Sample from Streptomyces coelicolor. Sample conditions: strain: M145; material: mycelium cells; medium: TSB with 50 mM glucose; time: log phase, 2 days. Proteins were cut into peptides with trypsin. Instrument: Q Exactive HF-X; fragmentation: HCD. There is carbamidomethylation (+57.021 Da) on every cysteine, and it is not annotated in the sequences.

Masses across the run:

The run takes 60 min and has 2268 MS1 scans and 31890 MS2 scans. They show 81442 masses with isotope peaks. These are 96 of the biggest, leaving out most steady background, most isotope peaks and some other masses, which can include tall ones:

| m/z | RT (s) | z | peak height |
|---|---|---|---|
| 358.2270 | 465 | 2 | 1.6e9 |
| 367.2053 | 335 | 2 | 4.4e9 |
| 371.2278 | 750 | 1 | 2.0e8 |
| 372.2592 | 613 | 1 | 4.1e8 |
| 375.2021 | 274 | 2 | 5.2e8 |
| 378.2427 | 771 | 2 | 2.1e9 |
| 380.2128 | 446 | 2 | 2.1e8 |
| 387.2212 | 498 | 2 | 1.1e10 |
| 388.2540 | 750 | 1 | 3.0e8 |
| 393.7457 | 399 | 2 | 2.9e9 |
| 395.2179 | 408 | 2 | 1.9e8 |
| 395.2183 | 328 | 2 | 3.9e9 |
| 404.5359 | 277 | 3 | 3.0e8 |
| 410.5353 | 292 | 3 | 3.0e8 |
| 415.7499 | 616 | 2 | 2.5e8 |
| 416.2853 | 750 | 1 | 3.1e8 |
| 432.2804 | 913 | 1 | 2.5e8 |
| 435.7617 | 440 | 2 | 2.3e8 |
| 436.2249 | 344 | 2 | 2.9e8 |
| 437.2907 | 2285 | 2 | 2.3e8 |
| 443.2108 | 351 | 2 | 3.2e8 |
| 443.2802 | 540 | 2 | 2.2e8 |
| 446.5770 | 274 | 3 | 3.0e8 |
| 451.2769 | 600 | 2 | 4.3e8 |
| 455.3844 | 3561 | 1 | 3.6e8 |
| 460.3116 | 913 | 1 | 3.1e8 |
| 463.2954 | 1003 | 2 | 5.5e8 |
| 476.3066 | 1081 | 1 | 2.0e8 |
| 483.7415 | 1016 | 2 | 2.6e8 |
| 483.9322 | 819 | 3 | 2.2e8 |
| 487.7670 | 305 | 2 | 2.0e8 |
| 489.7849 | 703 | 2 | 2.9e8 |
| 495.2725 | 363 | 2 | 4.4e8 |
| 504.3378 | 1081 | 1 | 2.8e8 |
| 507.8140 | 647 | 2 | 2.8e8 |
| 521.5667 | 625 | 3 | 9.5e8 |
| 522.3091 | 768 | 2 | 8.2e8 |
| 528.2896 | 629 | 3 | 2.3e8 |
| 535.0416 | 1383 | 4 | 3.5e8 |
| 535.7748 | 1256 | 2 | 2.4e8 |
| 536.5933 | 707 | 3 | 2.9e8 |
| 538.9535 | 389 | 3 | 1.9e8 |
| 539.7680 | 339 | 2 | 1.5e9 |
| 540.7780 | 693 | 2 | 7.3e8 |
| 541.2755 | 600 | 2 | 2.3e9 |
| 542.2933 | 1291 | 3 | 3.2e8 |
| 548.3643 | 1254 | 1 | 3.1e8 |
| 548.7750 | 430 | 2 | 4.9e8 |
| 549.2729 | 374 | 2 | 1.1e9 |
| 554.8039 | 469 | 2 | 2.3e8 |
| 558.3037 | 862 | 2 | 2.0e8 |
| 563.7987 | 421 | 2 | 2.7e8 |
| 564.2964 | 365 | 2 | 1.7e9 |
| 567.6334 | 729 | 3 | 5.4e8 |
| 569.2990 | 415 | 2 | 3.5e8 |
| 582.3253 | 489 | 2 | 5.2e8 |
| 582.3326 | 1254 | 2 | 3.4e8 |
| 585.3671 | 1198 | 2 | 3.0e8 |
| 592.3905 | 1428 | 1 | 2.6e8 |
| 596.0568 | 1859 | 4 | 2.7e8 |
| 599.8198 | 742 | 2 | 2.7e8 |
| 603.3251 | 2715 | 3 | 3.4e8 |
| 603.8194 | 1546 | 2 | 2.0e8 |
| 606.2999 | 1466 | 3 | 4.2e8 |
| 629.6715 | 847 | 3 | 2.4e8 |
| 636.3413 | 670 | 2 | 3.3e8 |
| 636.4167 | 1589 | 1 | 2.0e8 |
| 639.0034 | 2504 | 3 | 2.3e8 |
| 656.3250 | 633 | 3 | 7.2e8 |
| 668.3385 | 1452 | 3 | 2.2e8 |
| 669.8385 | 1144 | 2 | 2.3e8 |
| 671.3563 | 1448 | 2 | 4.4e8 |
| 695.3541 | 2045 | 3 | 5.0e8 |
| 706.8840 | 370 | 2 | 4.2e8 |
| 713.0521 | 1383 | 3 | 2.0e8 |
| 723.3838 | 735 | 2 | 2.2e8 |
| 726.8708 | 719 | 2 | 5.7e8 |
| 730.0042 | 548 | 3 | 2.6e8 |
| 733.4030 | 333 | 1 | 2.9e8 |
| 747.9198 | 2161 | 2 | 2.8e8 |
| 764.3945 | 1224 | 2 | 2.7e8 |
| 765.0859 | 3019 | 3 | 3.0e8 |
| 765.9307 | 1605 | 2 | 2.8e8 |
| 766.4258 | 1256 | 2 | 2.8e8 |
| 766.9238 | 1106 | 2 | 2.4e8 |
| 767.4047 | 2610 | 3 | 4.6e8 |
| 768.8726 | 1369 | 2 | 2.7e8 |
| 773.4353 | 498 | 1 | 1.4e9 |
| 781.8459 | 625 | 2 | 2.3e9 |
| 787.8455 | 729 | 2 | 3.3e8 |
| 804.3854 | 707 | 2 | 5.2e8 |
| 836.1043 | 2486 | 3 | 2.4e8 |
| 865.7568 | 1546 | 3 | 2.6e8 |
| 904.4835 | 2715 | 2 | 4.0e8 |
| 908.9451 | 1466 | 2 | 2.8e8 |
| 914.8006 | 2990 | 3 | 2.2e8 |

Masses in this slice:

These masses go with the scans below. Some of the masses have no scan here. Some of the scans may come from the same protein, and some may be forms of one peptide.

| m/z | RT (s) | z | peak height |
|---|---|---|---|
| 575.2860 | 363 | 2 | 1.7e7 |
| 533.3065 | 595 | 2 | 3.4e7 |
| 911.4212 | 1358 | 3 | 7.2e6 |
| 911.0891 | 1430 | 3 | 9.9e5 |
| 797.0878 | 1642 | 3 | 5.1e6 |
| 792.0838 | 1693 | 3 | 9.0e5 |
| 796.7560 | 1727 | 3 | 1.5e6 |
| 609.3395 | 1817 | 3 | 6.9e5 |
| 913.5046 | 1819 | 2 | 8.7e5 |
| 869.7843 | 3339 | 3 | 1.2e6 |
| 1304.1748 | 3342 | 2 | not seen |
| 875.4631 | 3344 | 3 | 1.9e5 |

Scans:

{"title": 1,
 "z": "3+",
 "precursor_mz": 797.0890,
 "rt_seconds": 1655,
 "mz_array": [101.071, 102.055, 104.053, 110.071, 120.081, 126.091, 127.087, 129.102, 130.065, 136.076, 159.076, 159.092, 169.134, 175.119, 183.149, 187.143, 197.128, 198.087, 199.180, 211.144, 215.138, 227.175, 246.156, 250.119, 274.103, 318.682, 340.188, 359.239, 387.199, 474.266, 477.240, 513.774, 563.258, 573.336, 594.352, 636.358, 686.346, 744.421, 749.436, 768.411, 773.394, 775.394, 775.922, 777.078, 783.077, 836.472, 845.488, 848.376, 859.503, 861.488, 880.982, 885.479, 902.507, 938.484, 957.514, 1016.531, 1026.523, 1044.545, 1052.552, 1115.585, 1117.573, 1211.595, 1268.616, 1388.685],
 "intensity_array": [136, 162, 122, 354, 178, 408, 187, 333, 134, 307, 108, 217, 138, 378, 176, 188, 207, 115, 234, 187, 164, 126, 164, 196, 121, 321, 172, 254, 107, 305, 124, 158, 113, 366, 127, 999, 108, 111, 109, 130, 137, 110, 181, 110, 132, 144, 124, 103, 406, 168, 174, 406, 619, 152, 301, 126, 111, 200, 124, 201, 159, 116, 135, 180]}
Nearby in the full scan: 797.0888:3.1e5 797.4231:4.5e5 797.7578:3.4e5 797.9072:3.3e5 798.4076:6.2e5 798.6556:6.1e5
Peak assignments: 175.12 = y1+ +R, 246.16 = y2+ +A, 359.24 = y3+ +I, 474.27 = y4+ +D, 573.34 = y5+ +V, 845.49 = y7+ +TK(+43.01), 902.51 = y8+ +G, 563.26 = b4+, 773.39 = b6+ +PL, 387.20 = b6++, 957.51 = b8+ +LA, 1044.55 = b9+ +S, 1115.59 = b10+ +A, 1388.69 = b13+ +TDG, 885.48 = y8-NH3+, 513.77 = b9-H2O++, 250.12 = a2+, 274.10 = internal TDG, 102.06 = immonium E, 136.08 = immonium Y
What it could be:
- NYERPLLASATDGVGTK(+43.01)VDIAR [0.90]

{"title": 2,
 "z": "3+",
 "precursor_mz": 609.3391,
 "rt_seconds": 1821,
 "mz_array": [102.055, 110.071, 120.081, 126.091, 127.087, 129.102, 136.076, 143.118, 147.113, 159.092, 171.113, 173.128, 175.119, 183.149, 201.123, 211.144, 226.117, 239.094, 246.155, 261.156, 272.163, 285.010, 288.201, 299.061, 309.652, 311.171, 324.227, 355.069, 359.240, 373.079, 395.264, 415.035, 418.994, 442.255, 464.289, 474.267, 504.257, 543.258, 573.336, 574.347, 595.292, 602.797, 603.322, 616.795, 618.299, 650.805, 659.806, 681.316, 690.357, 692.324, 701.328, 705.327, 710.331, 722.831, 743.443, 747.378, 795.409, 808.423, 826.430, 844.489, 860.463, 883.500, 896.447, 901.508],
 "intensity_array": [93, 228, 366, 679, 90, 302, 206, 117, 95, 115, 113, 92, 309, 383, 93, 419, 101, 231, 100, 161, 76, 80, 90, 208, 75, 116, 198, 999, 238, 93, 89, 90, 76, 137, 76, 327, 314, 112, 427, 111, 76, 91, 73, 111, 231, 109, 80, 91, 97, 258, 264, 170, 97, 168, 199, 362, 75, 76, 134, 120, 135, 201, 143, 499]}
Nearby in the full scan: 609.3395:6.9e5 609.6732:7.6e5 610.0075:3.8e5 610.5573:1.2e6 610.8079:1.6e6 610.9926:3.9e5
Relative to scan 1, this peptide measures about 563.25 Da lighter. The peaks in common include that scan's y1+, y2+, y3+, y4+ and y5+.
Peak assignments: 175.12 = y1+ +R, 246.16 = y2+ +A, 359.24 = y3+ +I, 474.27 = y4+ +D, 573.34 = y5+ +V, 743.44 = y6+ +K(+42.01), 844.49 = y7+ +T, 901.51 = y8+ +G, 211.14 = b2+ +PL, 324.23 = b3+ +L, 395.26 = b4+ +A, 826.43 = b9+, 883.50 = y8-H2O+, 442.26 = y8-H2O++, 464.29 = b5-H2O+, 183.15 = a2+, 126.09 = immonium K(ac)-NH3, 143.12 = immonium K(ac)
What it could be:
- PLLASATDGVGTK(+42.01)VDIAR [0.99]

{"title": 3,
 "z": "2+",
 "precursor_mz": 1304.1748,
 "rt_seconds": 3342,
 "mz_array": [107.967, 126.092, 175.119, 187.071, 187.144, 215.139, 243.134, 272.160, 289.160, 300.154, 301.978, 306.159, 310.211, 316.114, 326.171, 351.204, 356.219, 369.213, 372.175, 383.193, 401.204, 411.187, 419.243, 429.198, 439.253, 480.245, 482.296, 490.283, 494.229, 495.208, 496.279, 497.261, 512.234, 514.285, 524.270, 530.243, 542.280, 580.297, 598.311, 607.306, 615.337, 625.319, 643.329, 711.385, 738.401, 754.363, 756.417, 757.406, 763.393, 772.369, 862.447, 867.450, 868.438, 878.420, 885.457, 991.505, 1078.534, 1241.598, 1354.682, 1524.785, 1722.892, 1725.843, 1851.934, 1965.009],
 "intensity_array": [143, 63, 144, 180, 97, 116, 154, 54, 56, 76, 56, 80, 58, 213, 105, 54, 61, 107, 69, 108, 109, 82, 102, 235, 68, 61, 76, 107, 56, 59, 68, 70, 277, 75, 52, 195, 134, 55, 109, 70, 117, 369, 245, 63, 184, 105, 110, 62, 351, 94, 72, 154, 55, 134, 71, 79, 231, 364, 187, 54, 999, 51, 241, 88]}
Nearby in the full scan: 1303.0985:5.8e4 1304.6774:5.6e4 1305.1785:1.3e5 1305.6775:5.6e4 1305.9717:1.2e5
Peak assignments: 175.12 = y1+ +R, 306.16 = y2+ +M, 419.24 = y3+ +L, 490.28 = y4+ +A, 763.39 = y6+ +CL, 878.42 = y7+ +D, 991.51 = y8+ +L, 1078.53 = y9+ +S, 1241.60 = y10+ +Y, 1354.68 = y11+ +I, 1524.79 = y12+ +K(+42.01), 1722.89 = y14+ +PT, 1851.93 = y15+ +E, 1965.01 = y16+ +L, 215.14 = b2+ +TL, 272.16 = b3+ +G, 401.20 = b4+ +E, 530.24 = b5+ +E, 643.33 = b6+ +L, 756.42 = b7+ +L, 885.46 = b8+ +E, 383.19 = b4-H2O+, 512.23 = b5-H2O+, 625.32 = b6-H2O+, 738.40 = b7-H2O+, 867.45 = b8-H2O+, 187.14 = a2+, 615.34 = a6+, 187.07 = internal GE, 243.13 = internal EL, 300.15 = internal LGE, 316.11 = internal GEE, 351.20 = internal PTK(+42.01)-H2O, 356.22 = internal ELL, 369.21 = internal PTK(+42.01), 372.18 = internal EEL, 429.20 = internal LGEE, 482.30 = internal PTK(+42.01)I, 126.09 = immonium K(ac)-NH3
What it could be:
- TLGEELLEPTK(+42.01)IYSLDCLALMR [0.99]

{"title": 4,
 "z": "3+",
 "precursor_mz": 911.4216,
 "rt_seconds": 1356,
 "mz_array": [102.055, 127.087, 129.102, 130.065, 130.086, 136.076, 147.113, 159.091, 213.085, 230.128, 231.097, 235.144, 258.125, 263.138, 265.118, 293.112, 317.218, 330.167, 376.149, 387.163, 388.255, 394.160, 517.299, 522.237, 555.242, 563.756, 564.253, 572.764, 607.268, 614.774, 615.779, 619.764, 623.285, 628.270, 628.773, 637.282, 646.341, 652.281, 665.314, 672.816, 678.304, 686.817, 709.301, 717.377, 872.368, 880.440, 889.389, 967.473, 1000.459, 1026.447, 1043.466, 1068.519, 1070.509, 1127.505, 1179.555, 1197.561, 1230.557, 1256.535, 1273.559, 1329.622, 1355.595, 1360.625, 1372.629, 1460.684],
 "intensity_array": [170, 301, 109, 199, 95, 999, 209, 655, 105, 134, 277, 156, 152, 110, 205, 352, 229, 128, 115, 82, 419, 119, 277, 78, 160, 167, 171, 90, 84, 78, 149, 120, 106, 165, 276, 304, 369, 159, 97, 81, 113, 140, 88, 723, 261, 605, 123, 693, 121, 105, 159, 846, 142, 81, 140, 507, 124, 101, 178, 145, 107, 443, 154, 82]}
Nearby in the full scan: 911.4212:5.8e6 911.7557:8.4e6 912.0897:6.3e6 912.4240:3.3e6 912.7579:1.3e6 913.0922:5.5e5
Peak assignments: 147.11 = y1+ +K, 317.22 = y3+ +GI, 388.26 = y4+ +A, 517.30 = y5+ +E, 646.34 = y6+ +E, 717.38 = y7+ +A, 880.44 = y8+ +Y, 967.47 = y9+ +S, 1068.52 = y10+ +T, 1197.56 = y11+ +E, 1360.63 = y12+ +Y, 258.13 = b2+ +WA, 387.16 = b3+ +E, 652.28 = b5+ +QH, 709.30 = b6+ +G, 872.37 = b7+ +Y, 1043.47 = b8+ +K(+43.01), 522.24 = b8++, 572.76 = b9++ +T, 1273.56 = b10+ +E, 637.28 = b10++, 1372.63 = b11+ +V, 686.82 = b11++, 129.10 = y1-H2O+, 130.09 = y1-NH3+, 1179.56 = y11-H2O+, 1026.45 = b8-NH3+, 563.76 = b9-H2O++, 564.25 = b9-NH3++, 1256.54 = b10-NH3+, 628.77 = b10-NH3++, 1355.60 = b11-NH3+, 678.30 = b11-NH3++, 230.13 = a2+, 213.09 = internal TE-H2O, 231.10 = internal TE, 235.14 = internal VY-CO, 263.14 = internal VY, 265.12 = internal YE-CO, 293.11 = internal YE, 330.17 = internal TEV, 376.15 = internal YET-H2O, 394.16 = internal YET, 102.06 = immonium E, 136.08 = immonium Y, 159.09 = immonium W
What it could be:
- WAEQHGYK(+43.01)TEVYETSYAEEAGIK [0.90]

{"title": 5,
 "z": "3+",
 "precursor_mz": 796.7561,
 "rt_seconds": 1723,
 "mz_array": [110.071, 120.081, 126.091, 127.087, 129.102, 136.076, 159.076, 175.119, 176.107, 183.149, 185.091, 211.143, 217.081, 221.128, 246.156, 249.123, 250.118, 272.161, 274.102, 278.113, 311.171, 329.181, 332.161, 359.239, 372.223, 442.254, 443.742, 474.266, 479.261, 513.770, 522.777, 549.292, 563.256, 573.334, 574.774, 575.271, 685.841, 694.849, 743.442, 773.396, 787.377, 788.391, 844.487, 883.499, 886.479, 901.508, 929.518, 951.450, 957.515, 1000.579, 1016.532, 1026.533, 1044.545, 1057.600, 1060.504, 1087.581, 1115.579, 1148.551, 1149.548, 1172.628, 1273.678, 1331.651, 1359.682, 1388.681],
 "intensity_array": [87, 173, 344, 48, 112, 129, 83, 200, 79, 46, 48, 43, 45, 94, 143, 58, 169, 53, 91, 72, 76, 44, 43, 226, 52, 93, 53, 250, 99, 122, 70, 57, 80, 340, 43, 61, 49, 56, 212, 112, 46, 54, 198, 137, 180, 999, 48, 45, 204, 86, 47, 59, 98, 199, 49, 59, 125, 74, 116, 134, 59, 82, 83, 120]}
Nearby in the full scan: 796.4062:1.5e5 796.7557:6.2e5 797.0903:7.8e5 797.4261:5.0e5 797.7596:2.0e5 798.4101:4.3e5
Against scan 2, this peptide measures about 562.25 Da heavier. Recurring here: that scan's y1+, y2+, y3+, y4+, y5+, y6+, y7+ and y8+. Moved by the same mass: that scan's b2+ to 773.40 (b6+ here), b3+ to 886.48 (b7+ here), b4+ to 957.52 (b8+ here), b9+ to 1388.68 (b13+ here).
Peak assignments: 175.12 = y1+ +R, 246.16 = y2+ +A, 359.24 = y3+ +I, 474.27 = y4+ +D, 573.33 = y5+ +V, 743.44 = y6+ +K(+42.01), 372.22 = y6++, 844.49 = y7+ +T, 901.51 = y8+ +G, 1000.58 = y9+ +V, 1057.60 = y10+ +G, 1172.63 = y11+ +D, 1273.68 = y12+ +T, 278.11 = b2+ +NY, 563.26 = b4+ +ER, 773.40 = b6+ +PL, 886.48 = b7+ +L, 443.74 = b7++, 957.52 = b8+ +A, 479.26 = b8++, 1044.55 = b9+ +S, 522.78 = b9++, 1115.58 = b10+ +A, 1331.65 = b12+ +TD, 1388.68 = b13+ +G, 694.85 = b13++, 883.50 = y8-H2O+, 442.25 = y8-H2O++, 1026.53 = b9-H2O+, 513.77 = b9-H2O++, 549.29 = b10-H2O++, 685.84 = b13-H2O++, 250.12 = a2+, 929.52 = a8+, 1087.58 = a10+, 159.08 = internal AS, 183.15 = internal PL-CO, 211.14 = internal PL, 217.08 = internal TD, 272.16 = internal TK(+42.01), 274.10 = internal TDG, 311.17 = internal GTK(+42.01)-H2O, 329.18 = internal GTK(+42.01), 126.09 = immonium K(ac)-NH3, 136.08 = immonium Y
What it could be:
- NYERPLLASATDGVGTK(+42.01)VDIAR [0.99]

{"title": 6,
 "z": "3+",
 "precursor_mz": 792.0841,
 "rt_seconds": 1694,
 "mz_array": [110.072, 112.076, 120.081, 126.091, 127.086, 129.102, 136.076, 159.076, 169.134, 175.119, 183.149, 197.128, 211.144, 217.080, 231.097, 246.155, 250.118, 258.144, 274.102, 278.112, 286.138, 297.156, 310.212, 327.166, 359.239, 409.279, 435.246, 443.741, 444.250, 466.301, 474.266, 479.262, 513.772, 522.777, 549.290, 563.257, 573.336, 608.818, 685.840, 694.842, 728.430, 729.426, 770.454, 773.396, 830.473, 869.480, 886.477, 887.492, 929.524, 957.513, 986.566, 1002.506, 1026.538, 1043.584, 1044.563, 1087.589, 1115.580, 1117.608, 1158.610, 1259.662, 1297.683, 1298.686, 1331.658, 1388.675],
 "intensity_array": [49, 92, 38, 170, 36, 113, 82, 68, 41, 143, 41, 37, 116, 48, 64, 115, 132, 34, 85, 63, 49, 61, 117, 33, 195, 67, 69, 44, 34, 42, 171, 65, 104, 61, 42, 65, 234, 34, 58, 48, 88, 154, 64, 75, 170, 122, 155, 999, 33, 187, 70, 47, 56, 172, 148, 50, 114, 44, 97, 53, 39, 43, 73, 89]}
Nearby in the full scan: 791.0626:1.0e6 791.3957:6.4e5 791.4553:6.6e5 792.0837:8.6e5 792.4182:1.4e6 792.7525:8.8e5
Relative to scan 5, the neutral mass is about 14.02 Da lighter. Recurring here: scan 5's b12+, b13+, b13++, y1+, y2+, y3+, y4+ and y5+. Moved by the same mass: that scan's y6+ to 729.43, y7+ to 830.47, y8+ to 887.49, y9+ to 986.57, y10+ to 1043.58.
Peak assignments: 175.12 = y1+ +R, 246.16 = y2+ +A, 359.24 = y3+ +I, 474.27 = y4+ +D, 573.34 = y5+ +V, 729.43 = y6+ +K(+27.99), 830.47 = y7+ +T, 887.49 = y8+ +G, 444.25 = y8++, 986.57 = y9+ +V, 1043.58 = y10+ +G, 1158.61 = y11+ +D, 1259.66 = y12+ +T, 278.11 = b2+ +NY, 563.26 = b4+ +ER, 773.40 = b6+ +PL, 886.48 = b7+ +L, 443.74 = b7++, 957.51 = b8+ +A, 479.26 = b8++, 522.78 = b9++ +S, 1115.58 = b10+ +A, 608.82 = b11++ +T, 1331.66 = b12+ +D, 1388.68 = b13+ +G, 694.84 = b13++, 869.48 = y8-H2O+, 435.25 = y8-H2O++, 1026.54 = b9-H2O+, 513.77 = b9-H2O++, 549.29 = b10-H2O++, 685.84 = b13-H2O++, 250.12 = a2+, 929.52 = a8+, 1087.59 = a10+, 159.08 = internal AS, 183.15 = internal PL-CO, 211.14 = internal PL, 217.08 = internal TD, 258.14 = internal TK(+27.99), 274.10 = internal TDG, 136.08 = immonium Y
What it could be:
- NYERPLLASATDGVGTK(+27.99)VDIAR [0.90]

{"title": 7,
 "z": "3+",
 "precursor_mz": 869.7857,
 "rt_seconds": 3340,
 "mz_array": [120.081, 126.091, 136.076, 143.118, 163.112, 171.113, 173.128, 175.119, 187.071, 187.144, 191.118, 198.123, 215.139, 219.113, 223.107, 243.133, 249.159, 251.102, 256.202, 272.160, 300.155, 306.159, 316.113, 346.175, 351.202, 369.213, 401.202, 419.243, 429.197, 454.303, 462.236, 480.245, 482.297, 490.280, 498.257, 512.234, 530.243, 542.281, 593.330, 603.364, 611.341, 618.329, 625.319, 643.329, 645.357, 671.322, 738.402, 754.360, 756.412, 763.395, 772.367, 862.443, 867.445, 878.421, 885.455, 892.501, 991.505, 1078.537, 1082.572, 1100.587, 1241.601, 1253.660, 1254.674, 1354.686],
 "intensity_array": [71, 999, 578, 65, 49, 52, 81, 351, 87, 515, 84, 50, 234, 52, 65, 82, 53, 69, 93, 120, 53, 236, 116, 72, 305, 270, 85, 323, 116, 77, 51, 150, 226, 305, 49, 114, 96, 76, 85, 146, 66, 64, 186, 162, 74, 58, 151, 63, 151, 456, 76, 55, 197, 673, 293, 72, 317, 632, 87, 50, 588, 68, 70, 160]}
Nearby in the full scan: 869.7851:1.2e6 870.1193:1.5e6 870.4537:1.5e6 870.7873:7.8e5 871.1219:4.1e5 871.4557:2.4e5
The same neutral mass as scan 3, in a different charge state and at about the same time. Shared peaks include that scan's y3+, y4+, y6+, y7+, y8+, y9+, y10+ and y11+.
Peak assignments: 175.12 = y1+ +R, 306.16 = y2+ +M, 419.24 = y3+ +L, 490.28 = y4+ +A, 603.36 = y5+ +L, 763.40 = y6+ +C, 878.42 = y7+ +D, 991.51 = y8+ +L, 1078.54 = y9+ +S, 1241.60 = y10+ +Y, 1354.69 = y11+ +I, 215.14 = b2+ +TL, 272.16 = b3+ +G, 401.20 = b4+ +E, 530.24 = b5+ +E, 643.33 = b6+ +L, 756.41 = b7+ +L, 885.46 = b8+ +E, 1253.66 = b11+ +PTK(+42.01), 512.23 = b5-H2O+, 625.32 = b6-H2O+, 738.40 = b7-H2O+, 867.45 = b8-H2O+, 618.33 = b11-H2O++, 187.14 = a2+, 171.11 = internal LG, 187.07 = internal GE, 223.11 = internal YS-CO, 243.13 = internal EL, 251.10 = internal YS, 300.16 = internal LGE, 316.11 = internal GEE, 351.20 = internal PTK(+42.01)-H2O, 369.21 = internal PTK(+42.01), 429.20 = internal LGEE, 482.30 = internal PTK(+42.01)I, 498.26 = internal EPTK(+42.01), 645.36 = internal PTK(+42.01)IY, 126.09 = immonium K(ac)-NH3, 136.08 = immonium Y, 143.12 = immonium K(ac), 1254.67 = b11+ isotope
What it could be:
- TLGEELLEPTK(+42.01)IYSLDCLALMR [0.99]

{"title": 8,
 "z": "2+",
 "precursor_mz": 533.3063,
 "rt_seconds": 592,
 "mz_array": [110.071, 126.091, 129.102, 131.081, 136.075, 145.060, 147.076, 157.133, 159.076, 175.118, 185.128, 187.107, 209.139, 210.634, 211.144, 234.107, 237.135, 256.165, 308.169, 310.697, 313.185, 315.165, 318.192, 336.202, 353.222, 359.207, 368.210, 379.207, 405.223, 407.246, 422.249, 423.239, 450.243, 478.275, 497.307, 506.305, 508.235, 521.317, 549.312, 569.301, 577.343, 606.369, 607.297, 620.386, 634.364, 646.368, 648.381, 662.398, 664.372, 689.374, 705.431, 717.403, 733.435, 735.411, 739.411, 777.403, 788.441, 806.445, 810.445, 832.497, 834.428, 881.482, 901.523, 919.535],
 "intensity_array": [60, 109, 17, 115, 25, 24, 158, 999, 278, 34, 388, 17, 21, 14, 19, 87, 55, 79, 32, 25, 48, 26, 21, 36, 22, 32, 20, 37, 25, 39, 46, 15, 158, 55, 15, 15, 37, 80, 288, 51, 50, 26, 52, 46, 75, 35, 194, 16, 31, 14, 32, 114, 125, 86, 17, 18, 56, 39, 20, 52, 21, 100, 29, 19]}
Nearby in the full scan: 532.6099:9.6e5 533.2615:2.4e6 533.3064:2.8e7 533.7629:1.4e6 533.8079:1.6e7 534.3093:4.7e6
Peak assignments: 147.08 = y2+ +AG, 234.11 = y3+ +S, 569.30 = y6+ +HVV, 739.41 = y7+ +K(+42.01), 810.45 = y8+ +A, 881.48 = y9+ +A, 185.13 = b2+ +AI, 256.17 = b3+ +A, 497.31 = b5+ +AK(+42.01), 634.36 = b6+ +H, 733.44 = b7+ +V, 832.50 = b8+ +V, 919.54 = b9+ +S, 315.17 = y4-H2O+, 901.52 = b9-H2O+, 157.13 = a2+, 606.37 = a6+, 131.08 = internal SA-CO, 159.08 = internal SA, 187.11 = internal VS, 209.14 = internal HV-CO, 237.14 = internal HV, 308.17 = internal K(+42.01)H, 313.19 = internal AAK(+42.01), 336.20 = internal HVV, 379.21 = internal AK(+42.01)H, 450.24 = internal AAK(+42.01)H, 478.28 = internal AK(+42.01)HV, 506.31 = internal K(+42.01)HVV, 110.07 = immonium H, 126.09 = immonium K(ac)-NH3
What it could be:
- AIAAK(+42.01)HVVSAG [0.99]

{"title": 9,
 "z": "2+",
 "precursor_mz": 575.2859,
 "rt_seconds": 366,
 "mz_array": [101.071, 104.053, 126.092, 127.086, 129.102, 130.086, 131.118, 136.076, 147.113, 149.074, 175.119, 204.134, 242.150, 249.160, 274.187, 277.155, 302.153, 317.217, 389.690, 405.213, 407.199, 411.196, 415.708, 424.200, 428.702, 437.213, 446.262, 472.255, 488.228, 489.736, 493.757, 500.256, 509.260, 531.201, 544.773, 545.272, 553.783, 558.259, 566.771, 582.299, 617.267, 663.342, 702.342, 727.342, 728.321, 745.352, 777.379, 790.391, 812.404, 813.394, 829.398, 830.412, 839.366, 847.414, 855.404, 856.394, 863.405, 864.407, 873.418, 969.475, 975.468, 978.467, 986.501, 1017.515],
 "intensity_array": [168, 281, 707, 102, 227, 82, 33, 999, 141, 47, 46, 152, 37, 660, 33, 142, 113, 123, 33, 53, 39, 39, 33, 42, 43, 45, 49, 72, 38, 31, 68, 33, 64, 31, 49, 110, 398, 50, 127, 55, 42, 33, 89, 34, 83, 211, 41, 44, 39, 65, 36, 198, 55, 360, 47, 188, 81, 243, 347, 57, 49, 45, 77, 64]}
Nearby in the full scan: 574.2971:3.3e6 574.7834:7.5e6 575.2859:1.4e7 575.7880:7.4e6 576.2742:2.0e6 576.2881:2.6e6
Peak assignments: none
What it could be: no peptide assigned

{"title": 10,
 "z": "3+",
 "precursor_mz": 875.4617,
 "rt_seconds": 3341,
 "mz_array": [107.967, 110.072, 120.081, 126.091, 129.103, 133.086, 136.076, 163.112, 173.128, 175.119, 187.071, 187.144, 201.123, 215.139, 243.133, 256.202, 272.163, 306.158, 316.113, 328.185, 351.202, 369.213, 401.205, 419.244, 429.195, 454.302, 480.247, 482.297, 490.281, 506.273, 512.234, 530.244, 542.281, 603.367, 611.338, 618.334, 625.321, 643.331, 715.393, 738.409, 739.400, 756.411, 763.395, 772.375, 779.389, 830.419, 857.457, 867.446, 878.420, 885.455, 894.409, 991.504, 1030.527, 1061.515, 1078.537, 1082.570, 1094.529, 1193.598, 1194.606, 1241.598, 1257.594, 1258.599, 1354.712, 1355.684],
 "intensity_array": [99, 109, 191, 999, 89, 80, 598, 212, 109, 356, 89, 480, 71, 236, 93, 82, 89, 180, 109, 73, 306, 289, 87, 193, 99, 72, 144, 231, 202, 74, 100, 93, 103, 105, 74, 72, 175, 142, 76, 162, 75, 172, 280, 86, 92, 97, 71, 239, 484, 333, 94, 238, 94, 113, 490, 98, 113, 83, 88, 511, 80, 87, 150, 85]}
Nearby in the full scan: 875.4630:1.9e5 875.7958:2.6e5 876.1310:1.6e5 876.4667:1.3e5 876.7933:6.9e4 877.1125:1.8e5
Peak assignments: 175.12 = y1+ +R, 306.16 = y2+ +M, 419.24 = y3+ +L, 490.28 = y4+ +A, 603.37 = y5+ +L, 763.40 = y6+ +C, 878.42 = y7+ +D, 991.50 = y8+ +L, 1078.54 = y9+ +S, 1241.60 = y10+ +Y, 215.14 = b2+ +TL, 272.16 = b3+ +G, 401.21 = b4+ +E, 530.24 = b5+ +E, 643.33 = b6+ +L, 756.41 = b7+ +L, 885.46 = b8+ +E, 1061.52 = y9-NH3+, 512.23 = b5-H2O+, 625.32 = b6-H2O+, 738.41 = b7-H2O+, 867.45 = b8-H2O+, 1094.53 = b19-NH3++, 187.14 = a2+, 857.46 = a8+, 173.13 = internal SL-CO, 187.07 = internal GE, 201.12 = internal SL, 243.13 = internal EL, 316.11 = internal GEE, 429.20 = internal LGEE, 126.09 = immonium K(ac)-NH3, 136.08 = immonium Y
What it could be:
- TLGEELLEP(+15.99)TK(+42.01)IYSLDCLALMR as its M+1 isotope [0.90]

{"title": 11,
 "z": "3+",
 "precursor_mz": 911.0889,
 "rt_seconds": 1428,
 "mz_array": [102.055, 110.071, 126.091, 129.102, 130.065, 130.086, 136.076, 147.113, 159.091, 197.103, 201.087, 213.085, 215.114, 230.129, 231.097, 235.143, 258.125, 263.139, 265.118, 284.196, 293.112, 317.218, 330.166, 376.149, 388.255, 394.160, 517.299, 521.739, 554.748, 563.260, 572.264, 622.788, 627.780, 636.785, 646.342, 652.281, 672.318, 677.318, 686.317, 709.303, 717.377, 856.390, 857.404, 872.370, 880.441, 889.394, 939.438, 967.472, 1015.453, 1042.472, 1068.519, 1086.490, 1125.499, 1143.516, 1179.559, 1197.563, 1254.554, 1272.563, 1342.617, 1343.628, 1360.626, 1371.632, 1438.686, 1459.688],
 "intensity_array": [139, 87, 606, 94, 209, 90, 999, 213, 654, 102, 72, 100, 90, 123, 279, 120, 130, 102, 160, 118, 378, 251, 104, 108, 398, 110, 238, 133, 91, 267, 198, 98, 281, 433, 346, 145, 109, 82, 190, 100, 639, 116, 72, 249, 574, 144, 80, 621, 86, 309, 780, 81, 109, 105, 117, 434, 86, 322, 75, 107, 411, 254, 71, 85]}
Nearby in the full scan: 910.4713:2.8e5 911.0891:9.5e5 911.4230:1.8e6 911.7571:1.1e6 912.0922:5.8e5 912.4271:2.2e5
Against scan 4, the neutral mass is about 1.00 Da lighter. Shared peaks include that scan's y5+, y6+, y7+, y8+, y9+, y10+, y11+ and y12+. Moved by the same mass, divided by the ion's charge: scan 4's b8+ to 1042.47, b8++ to 521.74, b9++ to 572.26, b10+ to 1272.56, b10++ to 636.79.
Peak assignments: 147.11 = y1+ +K, 317.22 = y3+ +GI, 388.26 = y4+ +A, 517.30 = y5+ +E, 646.34 = y6+ +E, 717.38 = y7+ +A, 880.44 = y8+ +Y, 967.47 = y9+ +S, 1068.52 = y10+ +T, 1197.56 = y11+ +E, 1360.63 = y12+ +Y, 1459.69 = y13+ +V, 258.13 = b2+ +WA, 652.28 = b5+ +EQH, 709.30 = b6+ +G, 872.37 = b7+ +Y, 1042.47 = b8+ +K(+42.01), 521.74 = b8++, 1143.52 = b9+ +T, 572.26 = b9++, 1272.56 = b10+ +E, 636.79 = b10++, 1371.63 = b11+ +V, 686.32 = b11++, 129.10 = y1-H2O+, 130.09 = y1-NH3+, 1179.56 = y11-H2O+, 1342.62 = y12-H2O+, 563.26 = b9-H2O++, 1254.55 = b10-H2O+, 627.78 = b10-H2O++, 677.32 = b11-H2O++, 230.13 = a2+, 1343.63 = a11+, 201.09 = internal AE, 213.09 = internal TE-H2O, 231.10 = internal TE, 235.14 = internal VY-CO, 263.14 = internal VY, 265.12 = internal YE-CO, 293.11 = internal YE, 330.17 = internal TEV, 376.15 = internal YET-H2O, 394.16 = internal YET, 102.06 = immonium E, 110.07 = immonium H, 126.09 = immonium K(ac)-NH3, 136.08 = immonium Y, 159.09 = immonium W
What it could be:
- WAEQHGYK(+42.01)TEVYETSYAEEAGIK [0.99]

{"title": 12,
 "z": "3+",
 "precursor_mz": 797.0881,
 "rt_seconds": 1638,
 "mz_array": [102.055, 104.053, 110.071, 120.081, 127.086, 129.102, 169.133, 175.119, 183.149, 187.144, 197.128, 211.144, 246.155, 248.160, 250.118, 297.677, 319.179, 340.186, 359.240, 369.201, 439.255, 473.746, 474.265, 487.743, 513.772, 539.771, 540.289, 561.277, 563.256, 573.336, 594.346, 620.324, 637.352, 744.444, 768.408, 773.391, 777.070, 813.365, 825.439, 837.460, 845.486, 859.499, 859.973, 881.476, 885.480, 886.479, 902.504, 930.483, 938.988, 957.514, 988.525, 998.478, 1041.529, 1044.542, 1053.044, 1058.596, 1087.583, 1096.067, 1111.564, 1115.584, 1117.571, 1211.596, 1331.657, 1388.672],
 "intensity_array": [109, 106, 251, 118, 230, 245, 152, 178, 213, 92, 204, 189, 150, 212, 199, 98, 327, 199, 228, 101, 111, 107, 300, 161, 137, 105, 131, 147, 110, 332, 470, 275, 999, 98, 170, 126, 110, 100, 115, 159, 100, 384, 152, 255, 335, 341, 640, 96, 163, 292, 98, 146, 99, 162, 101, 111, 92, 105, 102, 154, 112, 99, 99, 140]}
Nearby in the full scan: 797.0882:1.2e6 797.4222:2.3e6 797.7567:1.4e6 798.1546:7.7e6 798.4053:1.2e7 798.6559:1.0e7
Same precursor as scan 1 and at about the same time. Recurring here: that scan's b13+, y1+, y2+, y3+, y4+, y5+, y7+ and y8+.
Peak assignments: 175.12 = y1+ +R, 246.16 = y2+ +A, 359.24 = y3+ +I, 474.27 = y4+ +D, 573.34 = y5+ +V, 744.44 = y6+ +K(+43.01), 845.49 = y7+ +T, 902.50 = y8+ +G, 1058.60 = y10+ +GV, 563.26 = b4+, 773.39 = b6+ +PL, 886.48 = b7+ +L, 957.51 = b8+ +A, 1044.54 = b9+ +S, 1115.58 = b10+ +A, 1331.66 = b12+ +TD, 1388.67 = b13+ +G, 885.48 = y8-NH3+, 513.77 = b9-H2O++, 250.12 = a2+, 1087.58 = a10+, 102.06 = immonium E
What it could be:
- NYERPLLASATDGVGTK(+43.01)VDIAR [0.90]

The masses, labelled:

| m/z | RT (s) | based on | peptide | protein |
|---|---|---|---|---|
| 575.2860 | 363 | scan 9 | not assigned | - |
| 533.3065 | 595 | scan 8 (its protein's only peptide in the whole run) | AIAAK(+42.01)HVVSAG | orn (rests on one peptide) |
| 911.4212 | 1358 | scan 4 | WAEQHGYK(+43.01)TEVYETSYAEEAGIK | prfB |
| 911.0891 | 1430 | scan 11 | WAEQHGYK(+42.01)TEVYETSYAEEAGIK | prfB |
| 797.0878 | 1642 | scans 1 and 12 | NYERPLLASATDGVGTK(+43.01)VDIAR | purM |
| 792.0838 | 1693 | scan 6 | NYERPLLASATDGVGTK(+27.99)VDIAR | purM |
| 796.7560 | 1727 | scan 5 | NYERPLLASATDGVGTK(+42.01)VDIAR | purM |
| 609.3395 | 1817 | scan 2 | PLLASATDGVGTK(+42.01)VDIAR | purM |
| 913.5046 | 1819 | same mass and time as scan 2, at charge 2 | PLLASATDGVGTK(+42.01)VDIAR | purM |
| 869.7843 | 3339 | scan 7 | TLGEELLEPTK(+42.01)IYSLDCLALMR | purM |
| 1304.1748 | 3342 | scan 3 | TLGEELLEPTK(+42.01)IYSLDCLALMR | purM |
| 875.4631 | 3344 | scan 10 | TLGEELLEP(+15.99)TK(+42.01)IYSLDCLALMR as its M+1 isotope | purM |

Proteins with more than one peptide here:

- Scans 1, 2, 3, 5, 6, 7, 10 and 12: 3 peptides of Phosphoribosylformylglycinamidine cyclo-ligase (purM, Q7AKK2). These scans cover residues 56-77 and 221-242 of its 355 residues.